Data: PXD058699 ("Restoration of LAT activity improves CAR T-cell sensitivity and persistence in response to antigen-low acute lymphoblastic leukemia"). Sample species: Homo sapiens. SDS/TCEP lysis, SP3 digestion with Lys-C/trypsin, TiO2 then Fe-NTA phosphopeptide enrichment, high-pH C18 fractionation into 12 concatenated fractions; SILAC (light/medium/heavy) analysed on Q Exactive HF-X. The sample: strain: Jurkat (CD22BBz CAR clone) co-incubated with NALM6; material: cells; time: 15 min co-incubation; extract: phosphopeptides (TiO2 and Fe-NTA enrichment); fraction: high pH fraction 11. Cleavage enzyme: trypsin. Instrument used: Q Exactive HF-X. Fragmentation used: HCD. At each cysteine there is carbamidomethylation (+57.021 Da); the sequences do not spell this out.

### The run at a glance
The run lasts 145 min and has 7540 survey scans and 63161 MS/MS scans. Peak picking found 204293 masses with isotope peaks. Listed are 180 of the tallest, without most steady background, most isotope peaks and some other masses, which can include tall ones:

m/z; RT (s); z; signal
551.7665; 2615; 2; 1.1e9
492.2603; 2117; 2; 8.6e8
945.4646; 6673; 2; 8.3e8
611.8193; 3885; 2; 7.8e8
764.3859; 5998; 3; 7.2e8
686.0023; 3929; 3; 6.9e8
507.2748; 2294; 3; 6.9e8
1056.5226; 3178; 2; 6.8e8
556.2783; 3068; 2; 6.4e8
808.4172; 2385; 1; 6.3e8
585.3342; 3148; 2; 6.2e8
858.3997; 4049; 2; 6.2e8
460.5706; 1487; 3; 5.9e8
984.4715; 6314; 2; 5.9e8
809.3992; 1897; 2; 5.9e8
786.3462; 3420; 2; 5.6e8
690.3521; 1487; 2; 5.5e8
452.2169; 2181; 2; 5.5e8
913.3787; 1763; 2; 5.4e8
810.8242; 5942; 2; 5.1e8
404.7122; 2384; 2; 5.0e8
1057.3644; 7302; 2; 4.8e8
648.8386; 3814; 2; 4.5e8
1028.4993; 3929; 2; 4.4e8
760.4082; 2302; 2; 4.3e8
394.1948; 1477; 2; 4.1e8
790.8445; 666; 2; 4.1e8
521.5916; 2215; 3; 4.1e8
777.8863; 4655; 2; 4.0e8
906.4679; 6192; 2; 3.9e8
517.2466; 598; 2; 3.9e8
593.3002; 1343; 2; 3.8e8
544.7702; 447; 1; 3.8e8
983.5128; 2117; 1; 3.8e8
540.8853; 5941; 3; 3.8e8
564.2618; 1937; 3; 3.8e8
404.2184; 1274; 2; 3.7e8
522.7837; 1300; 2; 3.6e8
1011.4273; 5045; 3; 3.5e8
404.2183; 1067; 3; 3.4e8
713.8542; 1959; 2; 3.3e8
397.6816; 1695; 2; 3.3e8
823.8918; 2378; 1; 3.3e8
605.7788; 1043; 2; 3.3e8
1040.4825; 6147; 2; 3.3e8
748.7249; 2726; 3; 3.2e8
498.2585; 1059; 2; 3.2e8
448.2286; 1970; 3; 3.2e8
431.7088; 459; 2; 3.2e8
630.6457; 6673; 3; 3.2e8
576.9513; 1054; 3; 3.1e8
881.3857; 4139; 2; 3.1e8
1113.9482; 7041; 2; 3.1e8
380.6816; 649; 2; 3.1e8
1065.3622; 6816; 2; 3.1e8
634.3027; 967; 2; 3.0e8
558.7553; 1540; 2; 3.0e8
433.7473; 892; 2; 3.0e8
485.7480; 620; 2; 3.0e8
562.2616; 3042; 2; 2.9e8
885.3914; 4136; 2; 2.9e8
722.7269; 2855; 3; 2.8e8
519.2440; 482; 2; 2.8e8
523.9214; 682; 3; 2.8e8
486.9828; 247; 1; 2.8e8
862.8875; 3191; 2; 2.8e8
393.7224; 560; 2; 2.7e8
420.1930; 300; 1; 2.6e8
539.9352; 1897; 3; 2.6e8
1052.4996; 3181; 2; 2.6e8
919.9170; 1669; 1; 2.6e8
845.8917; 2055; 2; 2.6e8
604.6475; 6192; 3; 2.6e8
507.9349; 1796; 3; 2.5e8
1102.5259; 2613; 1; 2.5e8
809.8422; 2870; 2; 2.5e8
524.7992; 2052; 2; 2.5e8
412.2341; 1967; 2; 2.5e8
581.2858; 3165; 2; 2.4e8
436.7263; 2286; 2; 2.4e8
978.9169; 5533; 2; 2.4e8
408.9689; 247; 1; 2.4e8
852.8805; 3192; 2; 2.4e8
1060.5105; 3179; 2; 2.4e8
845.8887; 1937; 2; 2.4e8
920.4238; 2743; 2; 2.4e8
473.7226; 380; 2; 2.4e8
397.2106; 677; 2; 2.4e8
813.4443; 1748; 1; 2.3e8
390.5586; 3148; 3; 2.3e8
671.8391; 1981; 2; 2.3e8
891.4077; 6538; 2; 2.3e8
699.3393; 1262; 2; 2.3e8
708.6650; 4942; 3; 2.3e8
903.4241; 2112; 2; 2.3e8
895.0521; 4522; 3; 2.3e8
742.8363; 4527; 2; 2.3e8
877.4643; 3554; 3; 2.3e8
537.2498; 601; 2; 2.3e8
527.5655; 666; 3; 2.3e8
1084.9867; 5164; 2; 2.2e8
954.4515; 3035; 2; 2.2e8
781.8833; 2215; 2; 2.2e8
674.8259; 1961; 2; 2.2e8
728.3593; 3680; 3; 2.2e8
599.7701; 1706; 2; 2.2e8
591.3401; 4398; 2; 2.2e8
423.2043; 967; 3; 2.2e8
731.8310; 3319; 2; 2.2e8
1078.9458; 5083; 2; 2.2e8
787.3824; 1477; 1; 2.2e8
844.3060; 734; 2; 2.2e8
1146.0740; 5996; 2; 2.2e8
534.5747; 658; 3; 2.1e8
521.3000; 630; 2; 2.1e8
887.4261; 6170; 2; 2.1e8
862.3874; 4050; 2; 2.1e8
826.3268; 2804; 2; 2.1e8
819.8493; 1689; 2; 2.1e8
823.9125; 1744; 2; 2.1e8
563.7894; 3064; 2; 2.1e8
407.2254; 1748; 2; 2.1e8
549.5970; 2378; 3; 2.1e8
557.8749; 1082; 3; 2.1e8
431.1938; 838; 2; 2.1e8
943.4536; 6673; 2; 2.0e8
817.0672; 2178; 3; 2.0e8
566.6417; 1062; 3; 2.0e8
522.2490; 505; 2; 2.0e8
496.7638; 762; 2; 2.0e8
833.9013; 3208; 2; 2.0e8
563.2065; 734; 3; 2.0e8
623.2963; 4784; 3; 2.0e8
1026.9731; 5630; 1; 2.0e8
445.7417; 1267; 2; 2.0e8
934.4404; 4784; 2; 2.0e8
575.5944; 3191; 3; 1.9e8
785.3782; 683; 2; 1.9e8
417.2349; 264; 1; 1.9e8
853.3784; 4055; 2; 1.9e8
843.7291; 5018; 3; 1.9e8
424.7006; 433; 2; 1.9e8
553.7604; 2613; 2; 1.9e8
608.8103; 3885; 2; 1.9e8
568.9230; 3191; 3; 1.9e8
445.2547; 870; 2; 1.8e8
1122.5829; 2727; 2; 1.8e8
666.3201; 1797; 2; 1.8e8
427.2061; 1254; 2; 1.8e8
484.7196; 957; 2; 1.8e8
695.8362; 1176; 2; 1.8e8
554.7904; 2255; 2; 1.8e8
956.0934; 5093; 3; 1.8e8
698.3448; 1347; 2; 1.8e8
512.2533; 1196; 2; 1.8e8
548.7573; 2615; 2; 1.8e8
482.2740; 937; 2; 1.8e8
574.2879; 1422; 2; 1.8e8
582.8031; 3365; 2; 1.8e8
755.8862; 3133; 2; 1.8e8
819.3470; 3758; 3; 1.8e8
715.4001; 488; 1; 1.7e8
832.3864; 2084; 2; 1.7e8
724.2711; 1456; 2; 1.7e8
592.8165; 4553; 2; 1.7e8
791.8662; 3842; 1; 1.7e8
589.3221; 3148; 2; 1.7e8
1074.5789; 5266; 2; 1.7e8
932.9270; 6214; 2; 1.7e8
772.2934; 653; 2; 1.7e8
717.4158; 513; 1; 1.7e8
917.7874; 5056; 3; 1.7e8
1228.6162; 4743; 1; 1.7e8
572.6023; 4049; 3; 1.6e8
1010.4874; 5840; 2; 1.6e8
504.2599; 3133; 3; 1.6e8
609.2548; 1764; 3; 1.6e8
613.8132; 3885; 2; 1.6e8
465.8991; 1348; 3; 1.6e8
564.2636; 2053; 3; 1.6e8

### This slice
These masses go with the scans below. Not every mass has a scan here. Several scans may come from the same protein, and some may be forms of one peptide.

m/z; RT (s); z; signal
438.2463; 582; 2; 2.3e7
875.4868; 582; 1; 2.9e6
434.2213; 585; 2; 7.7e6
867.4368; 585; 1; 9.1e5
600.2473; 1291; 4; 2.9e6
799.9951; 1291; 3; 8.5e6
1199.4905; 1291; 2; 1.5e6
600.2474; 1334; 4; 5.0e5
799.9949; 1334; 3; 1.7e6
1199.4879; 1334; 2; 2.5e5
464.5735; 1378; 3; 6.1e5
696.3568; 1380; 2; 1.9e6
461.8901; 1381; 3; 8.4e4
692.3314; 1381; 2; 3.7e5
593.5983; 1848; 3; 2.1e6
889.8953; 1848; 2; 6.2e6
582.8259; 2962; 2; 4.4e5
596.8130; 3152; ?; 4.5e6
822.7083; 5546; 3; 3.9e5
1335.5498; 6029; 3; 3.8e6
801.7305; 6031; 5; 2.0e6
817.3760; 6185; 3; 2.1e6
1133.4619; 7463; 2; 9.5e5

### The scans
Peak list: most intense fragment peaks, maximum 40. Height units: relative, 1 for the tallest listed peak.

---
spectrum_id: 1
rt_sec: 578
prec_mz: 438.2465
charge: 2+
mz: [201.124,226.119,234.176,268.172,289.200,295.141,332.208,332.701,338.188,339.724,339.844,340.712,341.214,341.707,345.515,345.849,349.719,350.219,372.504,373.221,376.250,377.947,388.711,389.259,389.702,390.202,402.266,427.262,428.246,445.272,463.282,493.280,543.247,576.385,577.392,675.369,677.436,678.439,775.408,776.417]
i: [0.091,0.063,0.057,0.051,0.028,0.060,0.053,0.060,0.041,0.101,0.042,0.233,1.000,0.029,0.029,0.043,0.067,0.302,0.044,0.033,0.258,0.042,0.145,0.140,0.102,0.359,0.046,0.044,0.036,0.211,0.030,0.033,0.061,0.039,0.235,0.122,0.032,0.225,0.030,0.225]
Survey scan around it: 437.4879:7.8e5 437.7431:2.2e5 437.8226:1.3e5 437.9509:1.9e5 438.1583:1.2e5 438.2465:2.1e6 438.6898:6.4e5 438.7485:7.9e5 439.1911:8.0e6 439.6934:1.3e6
Candidates:
1. VTK(+4)S(ph)PQK(+4), 0.99
Source protein: ATP-dependent RNA helicase DDX18 (DDX18, Q9NVP1)
Annotated peaks: y3 at 376.250 | y4 at 543.247 | y5 at 675.369 | y5^2 at 338.188 | y6 at 776.417 | y6^2 at 388.711 | b2 at 201.124 | y4-H3PO4 at 445.272 | y5-H3PO4 at 577.392 | y5-H3PO4^2 at 289.200 | y6-H3PO4 at 678.439 | y6-H3PO4^2 at 339.724 | b4-H3PO4 at 402.266 | parent-H3PO4^2 at 389.259

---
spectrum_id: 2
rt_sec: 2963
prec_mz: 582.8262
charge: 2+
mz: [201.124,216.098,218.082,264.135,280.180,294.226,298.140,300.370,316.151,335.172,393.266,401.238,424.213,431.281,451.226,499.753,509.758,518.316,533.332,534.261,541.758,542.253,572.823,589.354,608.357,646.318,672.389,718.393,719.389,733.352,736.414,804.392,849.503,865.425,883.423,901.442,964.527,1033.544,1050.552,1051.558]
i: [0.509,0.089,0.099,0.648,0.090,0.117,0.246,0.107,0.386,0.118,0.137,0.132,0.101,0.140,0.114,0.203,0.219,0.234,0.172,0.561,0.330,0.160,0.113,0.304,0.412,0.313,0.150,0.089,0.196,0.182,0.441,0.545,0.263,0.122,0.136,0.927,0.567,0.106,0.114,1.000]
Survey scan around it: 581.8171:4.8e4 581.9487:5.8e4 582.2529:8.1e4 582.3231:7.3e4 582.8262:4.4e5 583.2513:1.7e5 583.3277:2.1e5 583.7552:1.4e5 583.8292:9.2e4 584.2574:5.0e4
Candidates:
1. ISDIQSQLEK(+4), 0.99
Source protein: ATP-dependent RNA helicase DDX18 (DDX18, Q9NVP1)
Annotated peaks: y2 at 280.180 | y3 at 393.266 | y5 at 608.357 | y6 at 736.414 | y7 at 849.503 | y8 at 964.527 | y9 at 1051.558 | b2 at 201.124 | b3 at 316.151 | y6-NH3 at 719.389 | y9-H2O at 1033.544 | b3-H2O at 298.140 | internal-QS at 216.098

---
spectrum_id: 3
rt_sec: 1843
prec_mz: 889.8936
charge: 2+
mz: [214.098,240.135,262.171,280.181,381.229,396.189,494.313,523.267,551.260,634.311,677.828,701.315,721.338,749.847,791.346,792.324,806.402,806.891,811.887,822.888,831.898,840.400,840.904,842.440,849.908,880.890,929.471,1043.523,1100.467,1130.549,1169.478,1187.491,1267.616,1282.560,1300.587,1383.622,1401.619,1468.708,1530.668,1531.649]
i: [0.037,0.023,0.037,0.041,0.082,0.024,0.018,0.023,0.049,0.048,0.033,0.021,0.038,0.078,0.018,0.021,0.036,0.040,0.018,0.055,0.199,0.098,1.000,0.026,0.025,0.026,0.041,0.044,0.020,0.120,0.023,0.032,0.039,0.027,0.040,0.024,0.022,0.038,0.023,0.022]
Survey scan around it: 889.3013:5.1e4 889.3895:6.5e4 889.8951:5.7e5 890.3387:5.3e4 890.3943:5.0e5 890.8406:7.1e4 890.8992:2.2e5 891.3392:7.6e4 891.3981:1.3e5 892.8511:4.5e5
Candidates:
1. S(ph)LGSSHSNSSSSSLTEK(+4), 0.99
Source protein: Protein FAM76B (FAM76B, Q5HYJ3)
Annotated peaks: y2 at 280.181 | y3 at 381.229 | y4 at 494.313 | y8 at 842.440 | y9 at 929.471 | y10 at 1043.523 | y11 at 1130.549 | y12 at 1267.616 | y12^2 at 634.311 | y13^2 at 677.828 | y14^2 at 721.338 | y15^2 at 749.847 | y16^2 at 806.402 | y2-H2O at 262.171 | b3-H3PO4 at 240.135 | b6-H3PO4 at 551.260 | b12-H3PO4 at 1100.467 | b13-H3PO4 at 1187.491 | b14-H3PO4 at 1300.587 | b15-H3PO4 at 1401.619 | b15-H3PO4^2 at 701.315 | b16-H3PO4 at 1530.668 | parent-H3PO4^2 at 840.904 | parent-H2O^2 at 880.890

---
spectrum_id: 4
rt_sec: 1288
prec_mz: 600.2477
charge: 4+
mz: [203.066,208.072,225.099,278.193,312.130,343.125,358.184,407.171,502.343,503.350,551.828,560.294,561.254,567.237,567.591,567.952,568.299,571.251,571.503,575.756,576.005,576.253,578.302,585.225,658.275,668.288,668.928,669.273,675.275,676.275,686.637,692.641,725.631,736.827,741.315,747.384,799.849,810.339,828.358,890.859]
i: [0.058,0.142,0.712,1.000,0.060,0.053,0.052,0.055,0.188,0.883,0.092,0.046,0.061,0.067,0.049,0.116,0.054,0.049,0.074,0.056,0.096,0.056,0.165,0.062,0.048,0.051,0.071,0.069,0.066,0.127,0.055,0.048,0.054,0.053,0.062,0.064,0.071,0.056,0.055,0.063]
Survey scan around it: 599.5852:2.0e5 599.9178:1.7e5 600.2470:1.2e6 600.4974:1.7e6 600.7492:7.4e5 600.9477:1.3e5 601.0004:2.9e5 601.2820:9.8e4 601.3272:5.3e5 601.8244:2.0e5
Candidates:
1. SHSDASVGSHSSTESEHGSSS(ph)PR(+6), 0.80
2. SHSDASVGSHSSTESEHGSS(ph)SPR(+6), 0.05
3. something unlisted, 0.15
The doubt is over which residue is modified.
Source protein: Dynamin-binding protein (DNMBP, Q6XZF7)
Annotated peaks for the first candidate: y2 at 278.193 | y6 at 676.275 | y7^2 at 407.171 | b2 at 225.099 | b3 at 312.130 | b6 at 585.225 | b8 at 741.315 | b9 at 828.358 | y6-H3PO4 at 578.302 | y7-H3PO4^2 at 358.184 | y13-H3PO4^2 at 668.288 | y14-H3PO4^2 at 736.827 | b9-H2O at 810.339 | parent-H3PO4^4 at 575.756 | internal-SD at 203.066 | parent-H3PO4^4+i at 576.005 | parent-H3PO4^4+2i at 576.253

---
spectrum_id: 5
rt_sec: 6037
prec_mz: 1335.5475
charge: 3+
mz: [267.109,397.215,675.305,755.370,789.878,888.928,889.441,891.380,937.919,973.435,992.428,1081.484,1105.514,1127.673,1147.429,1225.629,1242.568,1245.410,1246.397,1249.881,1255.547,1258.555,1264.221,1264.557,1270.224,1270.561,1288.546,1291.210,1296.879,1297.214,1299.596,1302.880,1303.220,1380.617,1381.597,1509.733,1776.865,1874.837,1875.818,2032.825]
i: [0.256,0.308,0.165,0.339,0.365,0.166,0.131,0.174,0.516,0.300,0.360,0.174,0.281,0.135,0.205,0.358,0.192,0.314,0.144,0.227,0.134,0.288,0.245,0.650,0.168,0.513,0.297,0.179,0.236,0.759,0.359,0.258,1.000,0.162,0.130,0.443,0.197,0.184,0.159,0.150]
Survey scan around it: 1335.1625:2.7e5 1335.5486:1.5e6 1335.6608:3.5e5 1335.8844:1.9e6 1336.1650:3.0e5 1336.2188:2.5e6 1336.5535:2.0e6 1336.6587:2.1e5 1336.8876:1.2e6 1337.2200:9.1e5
Candidates:
1. HETS(ph)DHEAEEPDCIISEAPTS(ph)PLGHLTSEYDTDR(+6), 0.60
2. HET(ph)SDHEAEEPDCIISEAPTS(ph)PLGHLTSEYDTDR(+6), 0.25
The doubt is over which residue is modified.
Source protein: Dynamin-binding protein (DNMBP, Q6XZF7)
Annotated peaks for the first candidate: y3 at 397.215 | y5 at 675.305 | y7 at 891.380 | y8 at 992.428 | y9 at 1105.514 | y10 at 1242.568 | y11 at 1299.596 | y13 at 1509.733 | y13^2 at 755.370 | y16 at 1874.837 | y16^2 at 937.919 | y17^2 at 973.435 | y19^2 at 1081.484 | y24^2 at 1380.617 | b2 at 267.109 | b10 at 1245.410 | y14-H3PO4^2 at 789.878 | y16-H3PO4 at 1776.865 | y16-H3PO4^2 at 888.928 | b10-H3PO4 at 1147.429 | b18-H3PO4 at 2032.825 | parent-H3PO4^3 at 1302.880 | parent-H3PO4^3+i at 1303.220

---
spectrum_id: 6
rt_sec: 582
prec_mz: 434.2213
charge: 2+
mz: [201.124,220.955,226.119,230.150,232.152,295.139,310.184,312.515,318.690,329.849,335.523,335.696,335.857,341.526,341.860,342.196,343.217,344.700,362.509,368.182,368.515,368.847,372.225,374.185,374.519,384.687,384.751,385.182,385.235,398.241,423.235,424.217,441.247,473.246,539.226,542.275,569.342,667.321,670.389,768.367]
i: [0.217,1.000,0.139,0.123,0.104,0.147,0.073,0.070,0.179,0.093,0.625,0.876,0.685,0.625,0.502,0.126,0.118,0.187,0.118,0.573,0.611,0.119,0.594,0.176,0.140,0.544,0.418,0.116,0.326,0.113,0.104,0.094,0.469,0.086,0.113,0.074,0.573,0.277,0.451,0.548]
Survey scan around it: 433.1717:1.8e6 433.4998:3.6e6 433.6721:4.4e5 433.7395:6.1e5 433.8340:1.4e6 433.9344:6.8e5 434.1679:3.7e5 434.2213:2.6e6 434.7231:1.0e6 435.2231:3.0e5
Against scan 1, the neutral mass is about 8.05 Da lighter. Recurring here: that scan's b2. Moved by the same mass, divided by the ion's charge: that scan's y5 to 667.321, y6 to 768.367, y6^2 to 384.687.
Candidates:
1. VTKS(ph)PQK, 0.99
Source protein: ATP-dependent RNA helicase DDX18 (DDX18, Q9NVP1)
Annotated peaks: y3 at 372.225 | y4 at 539.226 | y5 at 667.321 | y6 at 768.367 | y6^2 at 384.687 | b2 at 201.124 | y4-H3PO4 at 441.247 | y5-H3PO4 at 569.342 | y6-H3PO4 at 670.389 | y6-H3PO4^2 at 335.696 | b4-H3PO4 at 398.241 | parent-H3PO4^2 at 385.235 | internal-PQ at 226.119 | internal-TK at 230.150

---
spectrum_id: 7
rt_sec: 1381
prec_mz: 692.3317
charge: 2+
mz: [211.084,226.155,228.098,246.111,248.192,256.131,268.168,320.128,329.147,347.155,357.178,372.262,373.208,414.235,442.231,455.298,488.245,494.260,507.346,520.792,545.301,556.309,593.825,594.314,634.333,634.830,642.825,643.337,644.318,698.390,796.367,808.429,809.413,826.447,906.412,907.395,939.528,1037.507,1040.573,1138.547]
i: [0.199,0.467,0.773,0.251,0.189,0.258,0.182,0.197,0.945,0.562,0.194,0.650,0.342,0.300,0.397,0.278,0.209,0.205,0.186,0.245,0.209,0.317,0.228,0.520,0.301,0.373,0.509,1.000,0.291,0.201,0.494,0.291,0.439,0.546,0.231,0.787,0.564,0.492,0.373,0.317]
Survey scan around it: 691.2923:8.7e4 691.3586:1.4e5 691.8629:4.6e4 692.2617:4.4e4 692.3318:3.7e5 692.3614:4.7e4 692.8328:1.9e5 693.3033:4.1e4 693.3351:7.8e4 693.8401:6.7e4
Candidates:
1. SSATIQNET(ph)PKK, 0.99
Source protein: Protein FAM76B (FAM76B, Q5HYJ3)
Annotated peaks: y3 at 372.262 | y6 at 796.367 | y8 at 1037.507 | y9 at 1138.547 | b3 at 246.111 | b4 at 347.155 | y4-H3PO4 at 455.298 | y6-H3PO4 at 698.390 | y7-H3PO4 at 826.447 | y7-H2O at 906.412 | y7-NH3 at 907.395 | y8-H3PO4 at 939.528 | y9-H3PO4 at 1040.573 | y9-H3PO4^2 at 520.792 | y10-H3PO4^2 at 556.309 | b3-H2O at 228.098 | b4-H2O at 329.147 | b5-H2O at 442.231 | parent-H3PO4^2 at 643.337 | internal-PK at 226.155 | internal-SATI at 373.208 | internal-ATIQ at 414.235

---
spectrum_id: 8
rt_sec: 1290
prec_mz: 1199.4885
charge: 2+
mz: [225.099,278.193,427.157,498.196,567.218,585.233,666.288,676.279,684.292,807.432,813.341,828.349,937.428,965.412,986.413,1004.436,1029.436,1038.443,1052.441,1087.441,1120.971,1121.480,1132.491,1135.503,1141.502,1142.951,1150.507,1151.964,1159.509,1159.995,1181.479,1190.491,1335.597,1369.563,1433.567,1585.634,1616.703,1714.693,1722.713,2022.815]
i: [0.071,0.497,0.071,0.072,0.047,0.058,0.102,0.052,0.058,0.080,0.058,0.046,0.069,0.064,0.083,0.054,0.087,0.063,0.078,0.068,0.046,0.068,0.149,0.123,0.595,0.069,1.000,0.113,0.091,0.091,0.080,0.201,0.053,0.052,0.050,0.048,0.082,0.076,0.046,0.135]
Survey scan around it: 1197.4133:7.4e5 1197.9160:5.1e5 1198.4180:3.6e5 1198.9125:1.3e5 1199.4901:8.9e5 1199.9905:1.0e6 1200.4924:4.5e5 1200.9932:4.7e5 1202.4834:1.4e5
Candidates:
1. SHSDASVGSHSSTESEHGSSS(ph)PR(+6), 0.95
Source protein: Dynamin-binding protein (DNMBP, Q6XZF7)
Annotated peaks: y2 at 278.193 | y6 at 676.279 | y7 at 813.341 | y13 at 1433.567 | y16 at 1714.693 | y19^2 at 986.413 | y21^2 at 1087.441 | b2 at 225.099 | b4 at 427.157 | b5 at 498.196 | b6 at 585.233 | b7 at 684.292 | b9 at 828.349 | b10 at 965.412 | b11 at 1052.441 | b14 at 1369.563 | b16 at 1585.634 | b17 at 1722.713 | y13-H3PO4 at 1335.597 | y16-H3PO4 at 1616.703 | y19-H3PO4^2 at 937.428 | y21-H3PO4^2 at 1038.443 | b6-H2O at 567.218 | b7-H2O at 666.288 | b21-H3PO4 at 2022.815 | parent-H3PO4^2 at 1150.507 | parent-H2O^2 at 1190.491

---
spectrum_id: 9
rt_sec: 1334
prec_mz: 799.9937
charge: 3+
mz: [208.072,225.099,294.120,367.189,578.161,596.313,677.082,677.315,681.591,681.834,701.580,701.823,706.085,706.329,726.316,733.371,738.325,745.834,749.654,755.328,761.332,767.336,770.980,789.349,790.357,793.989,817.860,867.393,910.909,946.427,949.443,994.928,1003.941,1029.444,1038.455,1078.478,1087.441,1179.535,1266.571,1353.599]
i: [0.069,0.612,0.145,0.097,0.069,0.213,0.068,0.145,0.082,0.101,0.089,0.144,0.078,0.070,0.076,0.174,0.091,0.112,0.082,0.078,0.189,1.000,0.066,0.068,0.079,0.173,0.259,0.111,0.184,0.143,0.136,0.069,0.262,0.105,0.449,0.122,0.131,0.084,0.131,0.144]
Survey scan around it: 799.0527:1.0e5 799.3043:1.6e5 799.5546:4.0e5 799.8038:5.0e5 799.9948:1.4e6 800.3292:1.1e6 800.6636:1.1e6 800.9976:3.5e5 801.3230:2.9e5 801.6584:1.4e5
Candidates:
1. SHS(ph)DASVGSHSSTESEHGSSSPR(+6), 0.99
Source protein: Dynamin-binding protein (DNMBP, Q6XZF7)
Annotated peaks: y6 at 596.313 | y7 at 733.371 | y7^2 at 367.189 | y9 at 949.443 | y10 at 1078.478 | y11 at 1179.535 | y12 at 1266.571 | y13 at 1353.599 | y14^2 at 745.834 | y15^2 at 789.349 | y16^2 at 817.860 | y17^2 at 867.393 | y18^2 at 910.909 | y19^2 at 946.427 | y20^2 at 1003.941 | y21^2 at 1087.441 | y22^3 at 770.980 | b2 at 225.099 | b5 at 578.161 | y20-H2O^2 at 994.928 | y21-H3PO4^2 at 1038.455 | b3-H3PO4 at 294.120 | parent-H3PO4^3 at 767.336 | parent-H2O^3 at 793.989

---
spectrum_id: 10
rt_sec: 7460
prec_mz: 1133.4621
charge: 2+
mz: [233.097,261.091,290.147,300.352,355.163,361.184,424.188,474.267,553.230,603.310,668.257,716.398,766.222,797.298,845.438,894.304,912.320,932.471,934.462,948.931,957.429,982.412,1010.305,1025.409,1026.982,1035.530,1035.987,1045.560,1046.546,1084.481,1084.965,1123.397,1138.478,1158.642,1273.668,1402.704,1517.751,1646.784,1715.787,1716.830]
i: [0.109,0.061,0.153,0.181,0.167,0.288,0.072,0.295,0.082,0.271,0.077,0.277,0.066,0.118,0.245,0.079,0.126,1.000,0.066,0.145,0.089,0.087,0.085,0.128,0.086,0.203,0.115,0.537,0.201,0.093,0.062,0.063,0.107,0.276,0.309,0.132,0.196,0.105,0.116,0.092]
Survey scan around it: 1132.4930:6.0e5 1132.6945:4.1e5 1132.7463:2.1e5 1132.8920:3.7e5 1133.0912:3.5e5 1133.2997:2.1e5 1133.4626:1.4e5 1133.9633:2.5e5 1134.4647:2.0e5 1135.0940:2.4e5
Candidates:
1. VGS(ph)ES(ph)EDEDLLSELELADR, 0.99
Source protein: snRNA-activating protein complex subunit 4 (SNAPC4, Q5SXM2)
Annotated peaks: y2 at 290.147 | y3 at 361.184 | y4 at 474.267 | y5 at 603.310 | y6 at 716.398 | y7 at 845.438 | y8 at 932.471 | y9 at 1045.560 | y10 at 1158.642 | y11 at 1273.668 | y12 at 1402.704 | y13 at 1517.751 | y14 at 1646.784 | y15-H3PO4 at 1715.787 | b4-H3PO4 at 355.163 | b7-H3PO4 at 766.222 | b9-H3PO4 at 1010.305 | b10-H3PO4 at 1123.397 | parent-H3PO4^2 at 1084.481

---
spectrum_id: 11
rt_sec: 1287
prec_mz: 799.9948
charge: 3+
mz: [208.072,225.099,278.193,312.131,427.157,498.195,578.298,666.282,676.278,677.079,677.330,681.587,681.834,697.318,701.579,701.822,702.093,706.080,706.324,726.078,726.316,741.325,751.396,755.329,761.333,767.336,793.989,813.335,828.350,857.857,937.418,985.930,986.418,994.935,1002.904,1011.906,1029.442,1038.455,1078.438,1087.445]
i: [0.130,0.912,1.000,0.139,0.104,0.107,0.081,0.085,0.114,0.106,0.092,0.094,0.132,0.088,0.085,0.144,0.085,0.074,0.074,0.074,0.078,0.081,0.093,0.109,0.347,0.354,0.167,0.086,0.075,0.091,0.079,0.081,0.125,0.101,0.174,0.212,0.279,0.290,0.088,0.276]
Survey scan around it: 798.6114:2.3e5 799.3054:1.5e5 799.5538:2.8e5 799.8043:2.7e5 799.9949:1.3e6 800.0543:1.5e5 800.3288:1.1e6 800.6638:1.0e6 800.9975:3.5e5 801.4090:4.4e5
The same neutral mass as scan 8, in a different charge state and at about the same time. The peaks in common include scan 8's b4, b5, b9, y2, y6, y7, y19^2 and y21^2.
Candidates:
1. SHSDASVGSHSSTESEHGSSS(ph)PR(+6), 0.80
2. something unlisted, 0.20
Source protein: Dynamin-binding protein (DNMBP, Q6XZF7), if the peptide is right
Annotated peaks: y2 at 278.193 | y6 at 676.278 | y7 at 813.335 | y19^2 at 986.418 | y21^2 at 1087.445 | b2 at 225.099 | b3 at 312.131 | b4 at 427.157 | b5 at 498.195 | b8 at 741.325 | b9 at 828.350 | y6-H3PO4 at 578.298 | y19-H3PO4^2 at 937.418 | y20-H3PO4^2 at 994.935 | y21-H3PO4^2 at 1038.455 | y21-H2O^2 at 1078.438 | b7-H2O at 666.282 | b21-H3PO4^2 at 1011.906 | parent-H3PO4^3 at 767.336 | parent-H2O^3 at 793.989

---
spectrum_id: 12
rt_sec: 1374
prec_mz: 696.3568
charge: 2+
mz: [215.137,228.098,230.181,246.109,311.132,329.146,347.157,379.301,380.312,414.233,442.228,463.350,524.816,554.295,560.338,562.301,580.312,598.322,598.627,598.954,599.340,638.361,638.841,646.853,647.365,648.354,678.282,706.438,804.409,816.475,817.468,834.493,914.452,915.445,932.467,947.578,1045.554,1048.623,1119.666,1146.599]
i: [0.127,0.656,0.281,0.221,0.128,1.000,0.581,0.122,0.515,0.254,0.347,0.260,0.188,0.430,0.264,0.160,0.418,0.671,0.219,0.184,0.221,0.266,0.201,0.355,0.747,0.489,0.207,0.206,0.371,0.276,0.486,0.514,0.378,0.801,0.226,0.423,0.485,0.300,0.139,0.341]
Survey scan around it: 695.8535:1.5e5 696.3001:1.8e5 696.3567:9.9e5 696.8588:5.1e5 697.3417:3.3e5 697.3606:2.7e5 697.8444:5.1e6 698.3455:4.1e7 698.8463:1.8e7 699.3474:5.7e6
Compared with scan 7, the neutral mass is about 8.05 Da heavier. Shared peaks include scan 7's b3 and b4. Shifted by that mass: that scan's y3 to 380.312, y6 to 804.409, y8 to 1045.554, y9 to 1146.599.
Candidates:
1. SSATIQNET(ph)PK(+4)K(+4), 0.99
Source protein: Protein FAM76B (FAM76B, Q5HYJ3)
Annotated peaks: y3 at 380.312 | y6 at 804.409 | y7 at 932.467 | y8 at 1045.554 | y9 at 1146.599 | b3 at 246.109 | b4 at 347.157 | y4-H3PO4 at 463.350 | y6-H3PO4 at 706.438 | y7-H3PO4 at 834.493 | y7-H2O at 914.452 | y7-NH3 at 915.445 | y8-H3PO4 at 947.578 | y9-H3PO4 at 1048.623 | y9-H3PO4^2 at 524.816 | y10-H3PO4 at 1119.666 | y10-H3PO4^2 at 560.338 | b3-H2O at 228.098 | b4-H2O at 329.146 | b5-H2O at 442.228 | parent-H3PO4^2 at 647.365 | internal-TI at 215.137 | internal-PK(+4) at 230.181 | internal-ATIQ at 414.233

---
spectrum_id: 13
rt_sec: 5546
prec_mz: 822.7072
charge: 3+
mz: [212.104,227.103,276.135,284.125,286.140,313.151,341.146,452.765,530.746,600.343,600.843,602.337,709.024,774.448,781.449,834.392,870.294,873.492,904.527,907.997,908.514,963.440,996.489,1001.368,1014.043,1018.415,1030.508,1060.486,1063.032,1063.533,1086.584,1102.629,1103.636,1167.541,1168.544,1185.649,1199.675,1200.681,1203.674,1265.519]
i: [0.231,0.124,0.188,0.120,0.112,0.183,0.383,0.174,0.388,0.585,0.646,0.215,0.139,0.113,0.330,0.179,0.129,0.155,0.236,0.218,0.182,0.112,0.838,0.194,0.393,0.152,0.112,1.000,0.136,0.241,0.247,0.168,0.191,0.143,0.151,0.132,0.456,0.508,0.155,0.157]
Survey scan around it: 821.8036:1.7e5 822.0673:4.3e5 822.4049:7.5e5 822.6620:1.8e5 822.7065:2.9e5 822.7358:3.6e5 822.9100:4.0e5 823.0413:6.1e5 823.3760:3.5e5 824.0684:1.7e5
Candidates:
1. QWHS(ph)QSALFQIPEYSM(ox)GQAR(+6), 0.35
2. QWHSQS(ph)ALFQIPEYSM(ox)GQAR(+6), 0.25
3. something unlisted, 0.40
The doubt is over which residue is modified.
Source protein: Dynamin-binding protein (DNMBP, Q6XZF7), if the peptide is right
Annotated peaks for the first candidate: y7 at 834.392 | y8 at 963.440 | y9 at 1060.486 | y9^2 at 530.746 | b8 at 1018.415 | y9-CH4SO at 996.489

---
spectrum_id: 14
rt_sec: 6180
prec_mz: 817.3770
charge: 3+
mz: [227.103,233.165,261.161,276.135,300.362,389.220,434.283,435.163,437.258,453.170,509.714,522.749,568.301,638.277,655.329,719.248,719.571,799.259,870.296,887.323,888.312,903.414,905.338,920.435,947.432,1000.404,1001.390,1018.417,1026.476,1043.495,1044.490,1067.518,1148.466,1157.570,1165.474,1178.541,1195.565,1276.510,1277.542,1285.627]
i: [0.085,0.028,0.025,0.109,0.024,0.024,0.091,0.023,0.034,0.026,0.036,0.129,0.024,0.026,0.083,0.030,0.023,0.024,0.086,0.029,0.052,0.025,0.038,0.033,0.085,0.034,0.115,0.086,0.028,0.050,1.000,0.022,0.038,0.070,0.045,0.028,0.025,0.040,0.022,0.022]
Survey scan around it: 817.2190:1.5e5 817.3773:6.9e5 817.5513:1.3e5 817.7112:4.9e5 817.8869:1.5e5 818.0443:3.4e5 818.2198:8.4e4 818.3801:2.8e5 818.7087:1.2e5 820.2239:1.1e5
Candidates:
1. QWHS(ph)QSALFQIPEYSMGQAR(+6), 0.70
2. QWHSQS(ph)ALFQIPEYSMGQAR(+6), 0.20
The doubt is over which residue is modified.
Source protein: Dynamin-binding protein (DNMBP, Q6XZF7)
Annotated peaks for the first candidate: y4 at 437.258 | y5 at 568.301 | y6 at 655.329 | y8 at 947.432 | y9 at 1044.490 | y9^2 at 522.749 | y10 at 1157.570 | y11 at 1285.627 | b7 at 905.338 | b7^2 at 453.170 | b8 at 1018.417 | b8^2 at 509.714 | b9 at 1165.474 | y5-NH3^2 at 276.135 | y9-H2O at 1026.476 | b7-H2O at 887.323 | b7-NH3 at 888.312 | b8-H3PO4 at 920.435 | b8-H2O at 1000.404 | b8-NH3 at 1001.390 | b9-H3PO4 at 1067.518 | b9-NH3 at 1148.466 | b10-H3PO4 at 1195.565 | b10-NH3 at 1276.510 | b10-H2O^2 at 638.277 | internal-PE at 227.103 | internal-LF-CO at 233.165 | internal-LF at 261.161 | internal-LFQ at 389.220

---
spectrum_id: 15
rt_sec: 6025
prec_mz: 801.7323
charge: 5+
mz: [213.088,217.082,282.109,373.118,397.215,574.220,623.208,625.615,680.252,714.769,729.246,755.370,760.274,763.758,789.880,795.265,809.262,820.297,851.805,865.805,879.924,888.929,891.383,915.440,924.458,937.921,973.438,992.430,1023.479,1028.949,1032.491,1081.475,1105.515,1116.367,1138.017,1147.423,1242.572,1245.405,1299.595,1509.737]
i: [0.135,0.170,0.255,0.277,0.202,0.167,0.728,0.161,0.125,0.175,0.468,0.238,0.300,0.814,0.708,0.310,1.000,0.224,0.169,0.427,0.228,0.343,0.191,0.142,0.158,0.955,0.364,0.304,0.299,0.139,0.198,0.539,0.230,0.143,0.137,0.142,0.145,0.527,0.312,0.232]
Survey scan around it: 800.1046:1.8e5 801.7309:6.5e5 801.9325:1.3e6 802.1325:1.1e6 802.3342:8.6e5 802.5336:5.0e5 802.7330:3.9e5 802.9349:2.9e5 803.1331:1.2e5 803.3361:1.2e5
Candidates:
1. HETS(ph)DHEAEEPDCIISEAPTS(ph)PLGHLTSEYDTDR(+6), 0.60
2. HET(ph)SDHEAEEPDCIISEAPTS(ph)PLGHLTSEYDTDR(+6), 0.30
The doubt is over which residue is modified.
Source protein: Dynamin-binding protein (DNMBP, Q6XZF7)
Annotated peaks for the first candidate: y3 at 397.215 | y7 at 891.383 | y8 at 992.430 | y9 at 1105.515 | y10 at 1242.572 | y11 at 1299.595 | y13 at 1509.737 | y13^2 at 755.370 | y16^2 at 937.921 | y16^3 at 625.615 | y17^2 at 973.438 | y19^2 at 1081.475 | y20^2 at 1138.017 | b9 at 1116.367 | b10 at 1245.405 | b10^2 at 623.208 | b12^2 at 729.246 | b13^2 at 809.262 | b14^2 at 865.805 | y14-H3PO4^2 at 789.880 | y16-H3PO4^2 at 888.929 | y17-H3PO4^2 at 924.458 | y18-H2O^2 at 1028.949 | y19-H3PO4^2 at 1032.491 | b10-H3PO4 at 1147.423 | b10-H3PO4^2 at 574.220 | b13-H3PO4^2 at 760.274 | internal-PD at 213.088 | internal-SE at 217.082 | internal-PDC at 373.118

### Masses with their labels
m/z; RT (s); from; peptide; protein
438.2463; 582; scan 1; VTK(+4)S(ph)PQK(+4); DDX18
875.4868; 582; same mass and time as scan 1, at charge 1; VTK(+4)S(ph)PQK(+4); DDX18
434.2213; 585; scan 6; VTKS(ph)PQK; DDX18
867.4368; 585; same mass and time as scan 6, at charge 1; VTKS(ph)PQK; DDX18
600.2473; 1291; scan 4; SHSDASVGSHSSTESEHGSSS(ph)PR(+6) (site uncertain); DNMBP
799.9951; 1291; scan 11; SHSDASVGSHSSTESEHGSSS(ph)PR(+6) (uncertain); DNMBP, if the peptide is right
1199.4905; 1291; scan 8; SHSDASVGSHSSTESEHGSSS(ph)PR(+6); DNMBP
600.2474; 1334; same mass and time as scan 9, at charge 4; SHS(ph)DASVGSHSSTESEHGSSSPR(+6); DNMBP
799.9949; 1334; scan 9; SHS(ph)DASVGSHSSTESEHGSSSPR(+6); DNMBP
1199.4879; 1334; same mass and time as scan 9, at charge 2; SHS(ph)DASVGSHSSTESEHGSSSPR(+6); DNMBP
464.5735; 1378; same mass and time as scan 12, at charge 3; SSATIQNET(ph)PK(+4)K(+4); FAM76B
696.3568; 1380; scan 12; SSATIQNET(ph)PK(+4)K(+4); FAM76B
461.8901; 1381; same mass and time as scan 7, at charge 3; SSATIQNET(ph)PKK; FAM76B
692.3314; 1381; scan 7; SSATIQNET(ph)PKK; FAM76B
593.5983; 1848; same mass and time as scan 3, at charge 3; S(ph)LGSSHSNSSSSSLTEK(+4); FAM76B
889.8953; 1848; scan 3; S(ph)LGSSHSNSSSSSLTEK(+4); FAM76B
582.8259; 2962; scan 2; ISDIQSQLEK(+4); DDX18
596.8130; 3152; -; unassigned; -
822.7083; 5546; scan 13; QWHS(ph)QSALFQIPEYSM(ox)GQAR(+6) (only a guess); DNMBP, if the peptide is right
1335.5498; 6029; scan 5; HETS(ph)DHEAEEPDCIISEAPTS(ph)PLGHLTSEYDTDR(+6) (site uncertain); DNMBP
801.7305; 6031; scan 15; HETS(ph)DHEAEEPDCIISEAPTS(ph)PLGHLTSEYDTDR(+6) (site uncertain); DNMBP
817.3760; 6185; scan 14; QWHS(ph)QSALFQIPEYSMGQAR(+6) (site uncertain); DNMBP
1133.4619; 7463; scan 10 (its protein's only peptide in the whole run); VGS(ph)ES(ph)EDEDLLSELELADR; SNAPC4 (rests on one peptide)

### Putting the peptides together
- Scans 1, 2 and 6: 2 peptides of ATP-dependent RNA helicase DDX18 (DDX18, Q9NVP1). These scans cover residues 83-89 and 558-567 of its 670 residues.
- Scans 3, 7 and 12: 2 peptides of Protein FAM76B (FAM76B, Q5HYJ3). These scans cover residues 148-164 and 207-218 of its 339 residues.
- Scans 4, 5, 8, 9, 14 and 15: 3 peptides of Dynamin-binding protein (DNMBP, Q6XZF7). These scans cover residues 132-151, 339-372 and 1351-1373 of its 1577 residues. Scans 11 and 13 may belong here too.